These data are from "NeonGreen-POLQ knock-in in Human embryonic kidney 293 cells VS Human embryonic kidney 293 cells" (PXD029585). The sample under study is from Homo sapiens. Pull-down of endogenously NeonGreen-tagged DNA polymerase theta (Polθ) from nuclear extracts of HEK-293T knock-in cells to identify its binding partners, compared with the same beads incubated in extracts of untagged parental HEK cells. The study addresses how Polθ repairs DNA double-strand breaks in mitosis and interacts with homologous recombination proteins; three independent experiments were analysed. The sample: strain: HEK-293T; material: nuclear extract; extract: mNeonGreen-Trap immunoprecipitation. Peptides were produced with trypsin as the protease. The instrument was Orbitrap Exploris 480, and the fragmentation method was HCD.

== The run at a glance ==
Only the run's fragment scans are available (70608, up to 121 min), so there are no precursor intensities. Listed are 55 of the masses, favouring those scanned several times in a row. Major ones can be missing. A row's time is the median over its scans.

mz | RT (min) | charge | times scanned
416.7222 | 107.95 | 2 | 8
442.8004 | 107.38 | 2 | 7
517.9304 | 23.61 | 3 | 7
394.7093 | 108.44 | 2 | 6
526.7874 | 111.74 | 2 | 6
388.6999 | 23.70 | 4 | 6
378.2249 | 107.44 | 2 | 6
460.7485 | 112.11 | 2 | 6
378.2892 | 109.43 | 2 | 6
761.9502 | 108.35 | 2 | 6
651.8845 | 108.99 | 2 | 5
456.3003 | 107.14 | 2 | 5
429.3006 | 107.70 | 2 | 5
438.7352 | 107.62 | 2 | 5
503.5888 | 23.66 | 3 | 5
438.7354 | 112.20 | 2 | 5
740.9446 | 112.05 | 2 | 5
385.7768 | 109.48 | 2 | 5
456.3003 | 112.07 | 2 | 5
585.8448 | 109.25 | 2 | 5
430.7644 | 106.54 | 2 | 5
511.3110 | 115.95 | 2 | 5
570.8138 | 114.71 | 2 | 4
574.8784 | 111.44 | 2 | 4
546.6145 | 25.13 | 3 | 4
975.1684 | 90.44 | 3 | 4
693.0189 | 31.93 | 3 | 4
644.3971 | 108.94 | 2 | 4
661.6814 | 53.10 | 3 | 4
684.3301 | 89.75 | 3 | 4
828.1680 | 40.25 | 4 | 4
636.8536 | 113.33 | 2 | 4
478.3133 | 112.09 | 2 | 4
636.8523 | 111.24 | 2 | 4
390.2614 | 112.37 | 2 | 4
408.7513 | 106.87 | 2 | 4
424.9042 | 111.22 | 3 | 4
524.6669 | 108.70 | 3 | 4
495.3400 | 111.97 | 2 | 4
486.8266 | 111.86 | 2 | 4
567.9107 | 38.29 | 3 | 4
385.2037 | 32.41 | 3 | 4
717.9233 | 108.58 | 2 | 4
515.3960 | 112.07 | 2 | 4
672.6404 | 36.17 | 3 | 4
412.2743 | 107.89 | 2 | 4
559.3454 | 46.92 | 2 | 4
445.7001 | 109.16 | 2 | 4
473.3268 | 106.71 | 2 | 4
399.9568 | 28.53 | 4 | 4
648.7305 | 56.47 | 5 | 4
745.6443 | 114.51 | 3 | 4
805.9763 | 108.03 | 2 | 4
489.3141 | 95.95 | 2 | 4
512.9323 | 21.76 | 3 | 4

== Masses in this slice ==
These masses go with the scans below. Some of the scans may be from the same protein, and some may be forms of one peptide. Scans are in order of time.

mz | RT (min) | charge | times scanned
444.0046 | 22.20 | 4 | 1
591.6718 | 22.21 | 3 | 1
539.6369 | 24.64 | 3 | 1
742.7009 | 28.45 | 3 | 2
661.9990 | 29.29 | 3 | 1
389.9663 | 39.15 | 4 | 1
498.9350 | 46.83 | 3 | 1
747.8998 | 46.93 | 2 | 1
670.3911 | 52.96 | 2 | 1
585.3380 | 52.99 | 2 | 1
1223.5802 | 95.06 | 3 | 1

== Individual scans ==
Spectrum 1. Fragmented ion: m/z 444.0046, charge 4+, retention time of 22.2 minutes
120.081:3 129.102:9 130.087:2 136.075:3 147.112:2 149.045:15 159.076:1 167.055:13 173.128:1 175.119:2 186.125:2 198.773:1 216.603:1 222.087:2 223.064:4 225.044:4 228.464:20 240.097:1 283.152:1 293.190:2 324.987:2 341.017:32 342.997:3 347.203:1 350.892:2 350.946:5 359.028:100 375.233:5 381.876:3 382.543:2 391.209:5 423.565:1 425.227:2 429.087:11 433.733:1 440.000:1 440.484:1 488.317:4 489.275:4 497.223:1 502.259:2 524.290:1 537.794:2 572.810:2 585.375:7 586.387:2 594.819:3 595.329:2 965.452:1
Assignment: RHRDGVAGKPNPLLSR
Match confidence: 0.90
Source protein: Zinc finger protein 385A (ZNF385A, Q96PM9)
Annotated peaks:
| m/z | ion |
|---|---|
| 175.119 | y1 |
| 375.233 | y3 |
| 488.317 | y4 |
| 585.375 | y5 |
| 293.190 | y5^2+ |
| 283.152 | b4^2+ |
| 425.227 | b8^2+ |
| 489.275 | b9^2+ |
| 537.794 | b10^2+ |
| 594.819 | b11^2+ |

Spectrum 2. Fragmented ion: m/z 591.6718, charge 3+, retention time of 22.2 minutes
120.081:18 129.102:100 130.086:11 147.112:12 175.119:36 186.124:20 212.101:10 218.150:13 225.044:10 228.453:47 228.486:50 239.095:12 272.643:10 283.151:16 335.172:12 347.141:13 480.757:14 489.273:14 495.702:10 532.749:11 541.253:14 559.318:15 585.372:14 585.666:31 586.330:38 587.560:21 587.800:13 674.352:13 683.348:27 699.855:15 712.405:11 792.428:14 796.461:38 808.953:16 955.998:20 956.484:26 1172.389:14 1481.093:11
Same neutral mass as scan 1, in a different charge state and at about the same time. Recurring here: that scan's b4^2+, b9^2+, y1 and y5.
Assignment: RHRDGVAGKPNPLLSR
Match confidence: 0.90
Source protein: Zinc finger protein 385A (ZNF385A, Q96PM9)
Annotated peaks:
| m/z | ion |
|---|---|
| 175.119 | y1 |
| 585.372 | y5 |
| 796.461 | y7 |
| 808.953 | y15^2+ |
| 283.151 | b4^2+ |
| 792.428 | b7 |
| 489.273 | b9^2+ |
| 480.757 | b9-NH3^2+ |
| 585.666 | prec-H2O^3+ |

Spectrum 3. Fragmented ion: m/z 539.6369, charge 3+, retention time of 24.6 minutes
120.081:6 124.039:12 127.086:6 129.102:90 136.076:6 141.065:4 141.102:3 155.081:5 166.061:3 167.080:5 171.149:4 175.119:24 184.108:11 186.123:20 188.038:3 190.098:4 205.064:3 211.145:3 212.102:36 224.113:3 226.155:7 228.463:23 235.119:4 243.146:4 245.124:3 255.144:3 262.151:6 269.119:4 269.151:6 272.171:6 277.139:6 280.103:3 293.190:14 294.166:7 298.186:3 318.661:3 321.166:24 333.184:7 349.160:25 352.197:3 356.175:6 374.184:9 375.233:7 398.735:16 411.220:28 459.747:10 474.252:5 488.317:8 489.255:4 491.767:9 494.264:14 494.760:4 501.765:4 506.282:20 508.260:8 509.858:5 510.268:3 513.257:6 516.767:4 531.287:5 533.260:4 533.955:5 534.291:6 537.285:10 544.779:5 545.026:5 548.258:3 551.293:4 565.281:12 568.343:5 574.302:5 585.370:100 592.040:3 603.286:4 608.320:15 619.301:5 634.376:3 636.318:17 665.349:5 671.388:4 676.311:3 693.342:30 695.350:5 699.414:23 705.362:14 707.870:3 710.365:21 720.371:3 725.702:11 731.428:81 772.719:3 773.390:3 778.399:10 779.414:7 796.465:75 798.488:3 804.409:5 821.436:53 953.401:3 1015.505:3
Against scan 1, the neutral mass is about 156.10 Da lighter. Shared peaks include that scan's y1, y3, y4, y5 and y5^2+. Shifted by that mass, divided by the ion's charge: scan 1's b9^2+ to 411.220 (b8^2+ here), b10^2+ to 459.747 (b9^2+ here), b11^2+ to 516.767 (b10^2+ here).
Assignment: HRDGVAGKPNPLLSR
Match confidence: 0.99
Source protein: Zinc finger protein 385A (ZNF385A, Q96PM9)
Annotated peaks:
| m/z | ion |
|---|---|
| 175.119 | y1 |
| 262.151 | y2 |
| 375.233 | y3 |
| 488.317 | y4 |
| 585.370 | y5 |
| 293.190 | y5^2+ |
| 699.414 | y6 |
| 796.465 | y7 |
| 398.735 | y7^2+ |
| 294.166 | b2 |
| 565.281 | b5 |
| 636.318 | b6 |
| 318.661 | b6^2+ |
| 693.342 | b7 |
| 821.436 | b8 |
| 411.220 | b8^2+ |
| 459.747 | b9^2+ |
| 516.767 | b10^2+ |
| 245.124 | y2-NH3 |
| 568.343 | y5-NH3 |
| 277.139 | b2-NH3 |
| 548.258 | b5-NH3 |
| 619.301 | b6-NH3 |
| 676.311 | b7-NH3 |
| 804.409 | b8-NH3 |
| 1015.505 | b10-NH3 |
| 508.260 | b10-NH3^2+ |
| 537.285 | a5 |
| 608.320 | a6 |
| 665.349 | a7 |
| 533.955 | prec-NH3^3+ |
| 184.108 | internal PN-CO |
| 186.123 | internal GK |
| 211.145 | internal PL |
| 212.102 | internal PN |
| 226.155 | internal KP |
| 534.291 | prec-NH3^3+ M+1 |

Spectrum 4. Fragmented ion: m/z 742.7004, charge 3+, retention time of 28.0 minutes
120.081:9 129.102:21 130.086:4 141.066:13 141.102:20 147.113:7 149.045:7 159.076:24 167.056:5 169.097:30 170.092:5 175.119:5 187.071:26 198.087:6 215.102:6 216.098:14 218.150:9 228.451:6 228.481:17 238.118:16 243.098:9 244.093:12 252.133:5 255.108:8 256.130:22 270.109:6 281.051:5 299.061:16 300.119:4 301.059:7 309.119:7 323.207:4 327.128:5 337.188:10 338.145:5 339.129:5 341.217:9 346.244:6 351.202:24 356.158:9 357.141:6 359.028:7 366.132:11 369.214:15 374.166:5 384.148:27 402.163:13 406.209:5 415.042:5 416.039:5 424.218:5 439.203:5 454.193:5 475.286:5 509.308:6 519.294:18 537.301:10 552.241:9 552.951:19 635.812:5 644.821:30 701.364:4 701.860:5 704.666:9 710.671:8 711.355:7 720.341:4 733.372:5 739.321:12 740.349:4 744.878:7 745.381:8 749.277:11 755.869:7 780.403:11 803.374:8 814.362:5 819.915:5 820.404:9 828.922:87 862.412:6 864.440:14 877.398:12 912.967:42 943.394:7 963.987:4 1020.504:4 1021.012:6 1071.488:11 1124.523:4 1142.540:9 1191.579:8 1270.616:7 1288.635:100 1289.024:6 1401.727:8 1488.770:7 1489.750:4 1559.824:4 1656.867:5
Assignment: GEGGTPAPASLPGGSKEEEEKAK
Match confidence: 0.99
Source protein: Zinc finger protein 385A (ZNF385A, Q96PM9)
Annotated peaks:
| m/z | ion |
|---|---|
| 147.113 | y1 |
| 218.150 | y2 |
| 346.244 | y3 |
| 475.286 | y4 |
| 733.372 | y6 |
| 862.412 | y7 |
| 1191.579 | y11 |
| 1288.635 | y12 |
| 644.821 | y12^2+ |
| 1401.727 | y13 |
| 701.364 | y13^2+ |
| 1488.770 | y14 |
| 744.878 | y14^2+ |
| 780.403 | y15^2+ |
| 828.922 | y16^2+ |
| 864.440 | y17^2+ |
| 912.967 | y18^2+ |
| 1020.504 | y21^2+ |
| 187.071 | b2 |
| 244.093 | b3 |
| 402.163 | b5 |
| 129.102 | y1-H2O |
| 130.086 | y1-NH3 |
| 1270.616 | y12-H2O |
| 635.812 | y12-H2O^2+ |
| 819.915 | y16-H2O^2+ |
| 820.404 | y16-NH3^2+ |
| 384.148 | b5-H2O |
| 552.241 | b7-H2O |
| 720.341 | b9-H2O |
| 803.374 | b18-NH3^2+ |
| 159.076 | a2 |
| 216.098 | a3 |
| 374.166 | a5 |
| 141.102 | internal PA-CO |
| 169.097 | internal PA |
| 238.118 | internal GTP-H2O |
| 256.130 | internal GTP |
| 337.188 | internal PAPA |
| 369.214 | internal PASL |
| 424.218 | internal PAPAS |
| 537.301 | internal PAPASL |
| 701.860 | y13^2+ M+1 |
| 745.381 | y14^2+ M+1 |
| 1021.012 | y21^2+ M+1 |

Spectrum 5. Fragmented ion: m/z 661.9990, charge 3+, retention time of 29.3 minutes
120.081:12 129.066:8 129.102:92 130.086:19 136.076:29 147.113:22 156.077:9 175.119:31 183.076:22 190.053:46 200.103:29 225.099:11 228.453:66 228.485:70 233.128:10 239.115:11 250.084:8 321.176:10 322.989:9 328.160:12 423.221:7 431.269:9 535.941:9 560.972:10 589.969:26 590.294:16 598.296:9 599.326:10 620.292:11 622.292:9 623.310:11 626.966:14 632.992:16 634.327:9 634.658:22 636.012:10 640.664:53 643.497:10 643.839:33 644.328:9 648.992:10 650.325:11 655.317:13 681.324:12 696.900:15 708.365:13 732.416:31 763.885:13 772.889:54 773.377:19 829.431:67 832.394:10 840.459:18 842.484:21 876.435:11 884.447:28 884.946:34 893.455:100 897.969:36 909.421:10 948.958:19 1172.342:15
Assignment: (+42.01)-M(+15.99)DSEAHEKRPPILTSSK
Match confidence: 0.90
Source protein: Mitochondrial nicotinamide adenine dinucleotide transporter SLC25A51 (SLC25A51, Q9H1U9)
Annotated peaks:
| m/z | ion |
|---|---|
| 147.113 | y1 |
| 321.176 | y3 |
| 842.484 | y8 |
| 696.900 | y12^2+ |
| 732.416 | y13^2+ |
| 840.459 | y15^2+ |
| 897.969 | y16^2+ |
| 190.053 | b1 |
| 832.394 | b14^2+ |
| 129.102 | y1-H2O |
| 130.086 | y1-NH3 |
| 772.889 | b13-H2O^2+ |
| 773.377 | b13-NH3^2+ |
| 640.664 | prec-CH4SO^3+ |

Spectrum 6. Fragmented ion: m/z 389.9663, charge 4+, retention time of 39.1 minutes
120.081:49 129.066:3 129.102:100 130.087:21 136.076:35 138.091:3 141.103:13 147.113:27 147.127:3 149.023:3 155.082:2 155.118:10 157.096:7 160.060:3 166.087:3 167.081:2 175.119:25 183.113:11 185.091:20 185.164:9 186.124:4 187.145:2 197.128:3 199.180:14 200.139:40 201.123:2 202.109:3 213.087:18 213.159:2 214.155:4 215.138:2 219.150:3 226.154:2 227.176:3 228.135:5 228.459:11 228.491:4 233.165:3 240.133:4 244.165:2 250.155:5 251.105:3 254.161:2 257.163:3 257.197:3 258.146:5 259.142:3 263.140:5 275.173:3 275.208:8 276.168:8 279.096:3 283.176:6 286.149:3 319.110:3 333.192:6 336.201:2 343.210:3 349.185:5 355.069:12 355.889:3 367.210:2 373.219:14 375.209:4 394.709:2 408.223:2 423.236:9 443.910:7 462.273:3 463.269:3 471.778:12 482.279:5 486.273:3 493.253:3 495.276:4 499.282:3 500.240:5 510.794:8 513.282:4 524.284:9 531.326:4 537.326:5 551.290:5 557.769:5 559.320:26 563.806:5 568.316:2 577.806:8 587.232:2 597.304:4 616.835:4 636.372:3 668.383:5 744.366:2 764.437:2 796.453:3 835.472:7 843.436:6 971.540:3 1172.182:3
Assignment: NLPDPGKAQDFVKK
Match confidence: 0.99
Source protein: Sister chromatid cohesion protein PDS5 homolog A (PDS5A, Q29RF7)
Annotated peaks:
| m/z | ion |
|---|---|
| 147.113 | y1 |
| 275.208 | y2 |
| 636.372 | y5 |
| 764.437 | y6 |
| 835.472 | y7 |
| 482.279 | y8^2+ |
| 510.794 | y9^2+ |
| 559.320 | y10^2+ |
| 373.219 | y10^3+ |
| 616.835 | y11^2+ |
| 443.910 | y12^3+ |
| 228.135 | b2 |
| 129.102 | y1-H2O |
| 130.087 | y1-NH3 |
| 257.197 | y2-H2O |
| 200.139 | a2 |
| 257.163 | internal GKA |
| 283.176 | internal PGK |
| 597.304 | internal PGKAQD |
| 120.081 | F immonium |

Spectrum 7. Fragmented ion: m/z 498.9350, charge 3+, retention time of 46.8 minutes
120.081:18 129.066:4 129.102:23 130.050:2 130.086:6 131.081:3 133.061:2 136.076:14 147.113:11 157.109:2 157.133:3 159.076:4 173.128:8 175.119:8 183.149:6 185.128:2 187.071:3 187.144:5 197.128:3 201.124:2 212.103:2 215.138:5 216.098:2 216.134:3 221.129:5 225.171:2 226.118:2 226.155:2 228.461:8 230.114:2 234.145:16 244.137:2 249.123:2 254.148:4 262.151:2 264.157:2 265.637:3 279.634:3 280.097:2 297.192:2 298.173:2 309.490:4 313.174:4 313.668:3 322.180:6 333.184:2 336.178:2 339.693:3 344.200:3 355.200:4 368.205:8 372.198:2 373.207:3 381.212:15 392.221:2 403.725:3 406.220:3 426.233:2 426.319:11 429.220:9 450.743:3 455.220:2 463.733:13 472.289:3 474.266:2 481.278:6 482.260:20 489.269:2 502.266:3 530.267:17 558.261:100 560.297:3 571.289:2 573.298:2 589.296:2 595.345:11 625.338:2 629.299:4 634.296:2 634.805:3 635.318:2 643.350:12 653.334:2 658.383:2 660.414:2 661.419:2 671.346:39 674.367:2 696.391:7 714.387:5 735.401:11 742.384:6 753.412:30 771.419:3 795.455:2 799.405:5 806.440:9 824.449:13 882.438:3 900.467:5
Assignment: SRGAGELAGTLTFSK
Match confidence: 0.99
Source protein: Zinc finger protein 385A (ZNF385A, Q96PM9)
Annotated peaks:
| m/z | ion |
|---|---|
| 147.113 | y1 |
| 234.145 | y2 |
| 381.212 | y3 |
| 482.260 | y4 |
| 595.345 | y5 |
| 298.173 | y5^2+ |
| 696.391 | y6 |
| 753.412 | y7 |
| 824.449 | y8 |
| 244.137 | b2 |
| 372.198 | b4 |
| 429.220 | b5 |
| 558.261 | b6 |
| 279.634 | b6^2+ |
| 671.346 | b7 |
| 336.178 | b7^2+ |
| 742.384 | b8 |
| 799.405 | b9 |
| 129.102 | y1-H2O |
| 130.086 | y1-NH3 |
| 216.134 | y2-H2O |
| 339.693 | y6-H2O^2+ |
| 735.401 | y7-H2O |
| 368.205 | y7-H2O^2+ |
| 806.440 | y8-H2O |
| 403.725 | y8-H2O^2+ |
| 653.334 | b7-H2O |
| 882.438 | b10-H2O |
| 530.267 | a6 |
| 643.350 | a7 |
| 714.387 | a8 |
| 129.066 | internal GA |
| 131.081 | internal GT-CO |
| 157.133 | internal LA-CO |
| 159.076 | internal GT |
| 185.128 | internal LA |
| 187.071 | internal GE |
| 187.144 | internal TL-CO |
| 197.128 | internal TL-H2O |
| 212.103 | internal AGT-H2O |
| 215.138 | internal TL |
| 221.129 | internal TF-CO |
| 230.114 | internal AGT |
| 249.123 | internal TF |
| 373.207 | internal GTLT |
| 120.081 | F immonium |

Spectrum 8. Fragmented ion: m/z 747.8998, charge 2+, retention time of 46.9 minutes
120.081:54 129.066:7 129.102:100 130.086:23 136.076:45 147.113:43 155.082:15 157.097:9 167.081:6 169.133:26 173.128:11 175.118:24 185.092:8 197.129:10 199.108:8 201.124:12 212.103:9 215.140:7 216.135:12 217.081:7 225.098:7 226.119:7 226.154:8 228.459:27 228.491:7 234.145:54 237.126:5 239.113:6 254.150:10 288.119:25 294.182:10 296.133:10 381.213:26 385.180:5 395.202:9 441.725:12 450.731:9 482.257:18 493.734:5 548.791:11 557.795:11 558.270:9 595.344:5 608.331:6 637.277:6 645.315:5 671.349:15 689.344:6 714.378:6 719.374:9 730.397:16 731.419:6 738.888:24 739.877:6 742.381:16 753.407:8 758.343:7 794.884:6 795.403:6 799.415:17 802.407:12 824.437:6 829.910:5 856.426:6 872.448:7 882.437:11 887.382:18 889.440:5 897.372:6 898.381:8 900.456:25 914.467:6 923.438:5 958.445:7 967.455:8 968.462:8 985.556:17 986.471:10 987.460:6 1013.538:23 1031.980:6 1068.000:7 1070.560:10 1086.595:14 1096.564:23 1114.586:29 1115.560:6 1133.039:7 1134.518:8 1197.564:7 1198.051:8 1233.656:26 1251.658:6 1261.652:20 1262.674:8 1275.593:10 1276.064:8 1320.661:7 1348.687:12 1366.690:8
Same neutral mass as scan 7, at another charge and at about the same time. Recurring here: that scan's b7, b8, y1, y2, y3, y4, y5 and y7.
Assignment: SRGAGELAGTLTFSK
Match confidence: 0.99
Source protein: Zinc finger protein 385A (ZNF385A, Q96PM9)
Annotated peaks:
| m/z | ion |
|---|---|
| 147.113 | y1 |
| 234.145 | y2 |
| 381.213 | y3 |
| 482.257 | y4 |
| 595.344 | y5 |
| 753.407 | y7 |
| 1251.658 | y13 |
| 671.349 | b7 |
| 742.381 | b8 |
| 900.456 | b10 |
| 450.731 | b10^2+ |
| 1013.538 | b11 |
| 1114.586 | b12 |
| 557.795 | b12^2+ |
| 1261.652 | b13 |
| 1348.687 | b14 |
| 129.102 | y1-H2O |
| 130.086 | y1-NH3 |
| 216.135 | y2-H2O |
| 1233.656 | y13-H2O |
| 882.437 | b10-H2O |
| 441.725 | b10-H2O^2+ |
| 1096.564 | b12-H2O |
| 548.791 | b12-H2O^2+ |
| 1086.595 | a12 |
| 738.888 | prec-H2O^2+ |
| 129.066 | internal GA |
| 197.129 | internal TL-H2O |
| 215.140 | internal TL |
| 120.081 | F immonium |

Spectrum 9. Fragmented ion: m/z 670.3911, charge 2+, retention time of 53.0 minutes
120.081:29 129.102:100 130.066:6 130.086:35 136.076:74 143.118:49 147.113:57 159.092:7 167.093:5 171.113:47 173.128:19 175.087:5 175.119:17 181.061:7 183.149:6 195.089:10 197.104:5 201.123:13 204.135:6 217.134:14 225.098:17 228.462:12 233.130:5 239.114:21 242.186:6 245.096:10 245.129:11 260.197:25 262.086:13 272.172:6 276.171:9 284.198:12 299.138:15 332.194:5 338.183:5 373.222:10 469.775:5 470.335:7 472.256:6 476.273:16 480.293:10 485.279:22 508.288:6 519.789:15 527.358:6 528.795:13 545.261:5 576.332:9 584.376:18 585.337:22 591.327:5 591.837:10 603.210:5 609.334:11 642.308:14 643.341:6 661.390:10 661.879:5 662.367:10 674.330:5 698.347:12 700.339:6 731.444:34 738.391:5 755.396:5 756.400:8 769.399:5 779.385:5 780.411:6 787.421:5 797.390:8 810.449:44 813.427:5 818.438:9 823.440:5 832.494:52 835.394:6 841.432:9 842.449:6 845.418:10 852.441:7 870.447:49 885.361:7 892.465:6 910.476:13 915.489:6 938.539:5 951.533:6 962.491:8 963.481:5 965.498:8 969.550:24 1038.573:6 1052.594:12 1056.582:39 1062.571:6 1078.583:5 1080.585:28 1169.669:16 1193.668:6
Assignment: AVLSHTFGGPLLK
Match confidence: 0.99
Source protein: Zinc finger protein 385A (ZNF385A, Q96PM9)
Annotated peaks:
| m/z | ion |
|---|---|
| 147.113 | y1 |
| 260.197 | y2 |
| 470.335 | y4 |
| 527.358 | y5 |
| 584.376 | y6 |
| 731.444 | y7 |
| 832.494 | y8 |
| 969.550 | y9 |
| 485.279 | y9^2+ |
| 1056.582 | y10 |
| 528.795 | y10^2+ |
| 1169.669 | y11 |
| 585.337 | y11^2+ |
| 171.113 | b2 |
| 284.198 | b3 |
| 508.288 | b5 |
| 609.334 | b6 |
| 756.400 | b7 |
| 813.427 | b8 |
| 870.447 | b9 |
| 1080.585 | b11 |
| 1193.668 | b12 |
| 129.102 | y1-H2O |
| 130.086 | y1-NH3 |
| 242.186 | y2-H2O |
| 951.533 | y9-H2O |
| 476.273 | y9-H2O^2+ |
| 1038.573 | y10-H2O |
| 519.789 | y10-H2O^2+ |
| 576.332 | y11-H2O^2+ |
| 591.327 | b6-H2O |
| 738.391 | b7-H2O |
| 852.441 | b9-H2O |
| 1062.571 | b11-H2O |
| 143.118 | a2 |
| 480.293 | a5 |
| 842.449 | a9 |
| 1052.594 | a11 |
| 661.390 | prec-H2O^2+ |
| 661.879 | prec-NH3^2+ |
| 173.128 | internal LS-CO |
| 197.104 | internal SH-CO |
| 201.123 | internal LS |
| 225.098 | internal SH |
| 239.114 | internal HT |
| 338.183 | internal LSH |
| 120.081 | F immonium |

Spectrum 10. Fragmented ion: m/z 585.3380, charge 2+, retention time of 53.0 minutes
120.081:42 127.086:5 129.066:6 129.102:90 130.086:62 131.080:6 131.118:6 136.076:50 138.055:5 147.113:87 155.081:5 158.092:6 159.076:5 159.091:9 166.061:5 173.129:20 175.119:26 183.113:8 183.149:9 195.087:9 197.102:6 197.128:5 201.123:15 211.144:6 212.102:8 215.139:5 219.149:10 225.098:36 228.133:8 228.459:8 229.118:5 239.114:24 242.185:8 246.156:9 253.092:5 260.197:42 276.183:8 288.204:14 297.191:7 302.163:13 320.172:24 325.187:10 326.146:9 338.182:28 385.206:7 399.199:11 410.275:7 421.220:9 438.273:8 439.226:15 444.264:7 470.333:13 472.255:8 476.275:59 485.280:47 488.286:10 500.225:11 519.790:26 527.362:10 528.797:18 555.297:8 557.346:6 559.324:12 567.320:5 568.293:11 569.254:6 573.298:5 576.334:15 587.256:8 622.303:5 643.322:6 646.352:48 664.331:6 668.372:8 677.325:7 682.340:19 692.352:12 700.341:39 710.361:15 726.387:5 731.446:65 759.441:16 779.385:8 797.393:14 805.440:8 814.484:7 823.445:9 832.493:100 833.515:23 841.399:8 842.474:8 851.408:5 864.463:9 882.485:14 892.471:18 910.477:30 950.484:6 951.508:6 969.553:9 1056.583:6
Against scan 9, this peptide measures about 170.11 Da lighter. The peaks in common include scan 9's y2, y4, y7, y8, y9, y9^2+, y10 and y10^2+. Shifted by that mass: scan 9's b5 to 338.182 (b3 here), b6 to 439.226 (b4 here), b8 to 643.322 (b6 here), b9 to 700.341 (b7 here), b11 to 910.477 (b9 here).
Assignment: LSHTFGGPLLK
Match confidence: 0.99
Source protein: Zinc finger protein 385A (ZNF385A, Q96PM9)
Annotated peaks:
| m/z | ion |
|---|---|
| 147.113 | y1 |
| 260.197 | y2 |
| 470.333 | y4 |
| 731.446 | y7 |
| 832.493 | y8 |
| 969.553 | y9 |
| 485.280 | y9^2+ |
| 1056.583 | y10 |
| 528.797 | y10^2+ |
| 201.123 | b2 |
| 338.182 | b3 |
| 439.226 | b4 |
| 643.322 | b6 |
| 700.341 | b7 |
| 797.393 | b8 |
| 399.199 | b8^2+ |
| 910.477 | b9 |
| 129.102 | y1-H2O |
| 130.086 | y1-NH3 |
| 242.185 | y2-H2O |
| 814.484 | y8-H2O |
| 476.275 | y9-H2O^2+ |
| 519.790 | y10-H2O^2+ |
| 183.113 | b2-H2O |
| 320.172 | b3-H2O |
| 421.220 | b4-H2O |
| 568.293 | b5-H2O |
| 779.385 | b8-H2O |
| 892.471 | b9-H2O |
| 173.129 | a2 |
| 882.485 | a9 |
| 576.334 | prec-H2O^2+ |
| 127.086 | internal GP-CO |
| 155.081 | internal GP |
| 183.149 | internal PL-CO |
| 197.102 | internal SH-CO |
| 211.144 | internal PL |
| 212.102 | internal GGP |
| 225.098 | internal SH |
| 239.114 | internal HT |
| 325.187 | internal GGPL |
| 326.146 | internal SHT |
| 120.081 | F immonium |

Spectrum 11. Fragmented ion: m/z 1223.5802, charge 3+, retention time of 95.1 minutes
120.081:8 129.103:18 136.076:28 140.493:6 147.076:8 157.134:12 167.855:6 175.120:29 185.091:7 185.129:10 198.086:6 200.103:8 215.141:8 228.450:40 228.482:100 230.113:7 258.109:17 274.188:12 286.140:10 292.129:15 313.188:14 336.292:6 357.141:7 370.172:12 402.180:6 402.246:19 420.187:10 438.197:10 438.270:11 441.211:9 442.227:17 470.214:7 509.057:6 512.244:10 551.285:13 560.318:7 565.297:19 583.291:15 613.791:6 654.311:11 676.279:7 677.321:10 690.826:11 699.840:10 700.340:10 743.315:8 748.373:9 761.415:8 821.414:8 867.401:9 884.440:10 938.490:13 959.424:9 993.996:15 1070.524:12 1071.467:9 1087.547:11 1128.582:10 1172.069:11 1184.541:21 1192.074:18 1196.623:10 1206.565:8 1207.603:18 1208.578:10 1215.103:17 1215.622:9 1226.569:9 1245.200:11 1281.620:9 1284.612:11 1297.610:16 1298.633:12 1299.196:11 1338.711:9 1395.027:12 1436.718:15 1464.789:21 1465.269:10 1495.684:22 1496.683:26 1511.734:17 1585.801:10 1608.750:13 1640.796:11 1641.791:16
Assignment: LAQEPCYHEIITPEQFQLCALVIN(+0.98)DECYQVR as its M+2 isotope
Match confidence: 0.45
Other contenders: LAQEPCYHEIITPEQFQ(+0.98)LCALVINDECYQVR as its M+2 isotope, probability 0.25; LAQEPCYHEIITPEQ(+0.98)FQLCALVINDECYQVR as its M+2 isotope, probability 0.15; other, probability 0.15
Source protein: Sister chromatid cohesion protein PDS5 homolog A (PDS5A, Q29RF7)
Annotated peaks for the leading candidate:
| m/z | ion |
|---|---|
| 175.120 | y1 |
| 274.188 | y2 |
| 402.246 | y3 |
| 884.440 | y15^2+ |
| 1298.633 | y22^2+ |
| 185.129 | b2 |
| 313.188 | b3 |
| 442.227 | b4 |
| 1071.467 | b9 |
| 1184.541 | b10 |
| 1297.610 | b11 |
| 699.840 | b12^2+ |
| 748.373 | b13^2+ |
| 690.826 | b12-H2O^2+ |
| 157.134 | a2 |
| 120.081 | F immonium |
| 136.076 | Y immonium |
| 700.340 | b12^2+ M+1 |

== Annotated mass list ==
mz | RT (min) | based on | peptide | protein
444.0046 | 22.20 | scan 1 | RHRDGVAGKPNPLLSR | ZNF385A
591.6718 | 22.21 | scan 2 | RHRDGVAGKPNPLLSR | ZNF385A
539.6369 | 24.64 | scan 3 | HRDGVAGKPNPLLSR | ZNF385A
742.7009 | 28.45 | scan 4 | GEGGTPAPASLPGGSKEEEEKAK | ZNF385A
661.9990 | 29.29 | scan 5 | (+42.01)-M(+15.99)DSEAHEKRPPILTSSK | SLC25A51
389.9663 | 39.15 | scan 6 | NLPDPGKAQDFVKK | PDS5A
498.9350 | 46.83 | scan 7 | SRGAGELAGTLTFSK | ZNF385A
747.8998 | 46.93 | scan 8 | SRGAGELAGTLTFSK | ZNF385A
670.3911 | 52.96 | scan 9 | AVLSHTFGGPLLK | ZNF385A
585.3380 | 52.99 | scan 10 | LSHTFGGPLLK | ZNF385A
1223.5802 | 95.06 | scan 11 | LAQEPCYHEIITPEQFQLCALVIN(+0.98)DECYQVR as its M+2 isotope (uncertain) | PDS5A

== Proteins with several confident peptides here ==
- Scans 1, 2, 3, 4, 7, 8, 9 and 10: 6 peptides of Zinc finger protein 385A (ZNF385A, Q96PM9). These scans cover residues 56-68, 176-198, 284-299 and 303-317 of its 386 residues.
- Scans 6 and 11: 2 peptides of Sister chromatid cohesion protein PDS5 homolog A (PDS5A, Q29RF7). These scans cover residues 545-558 and 899-929 of its 1337 residues.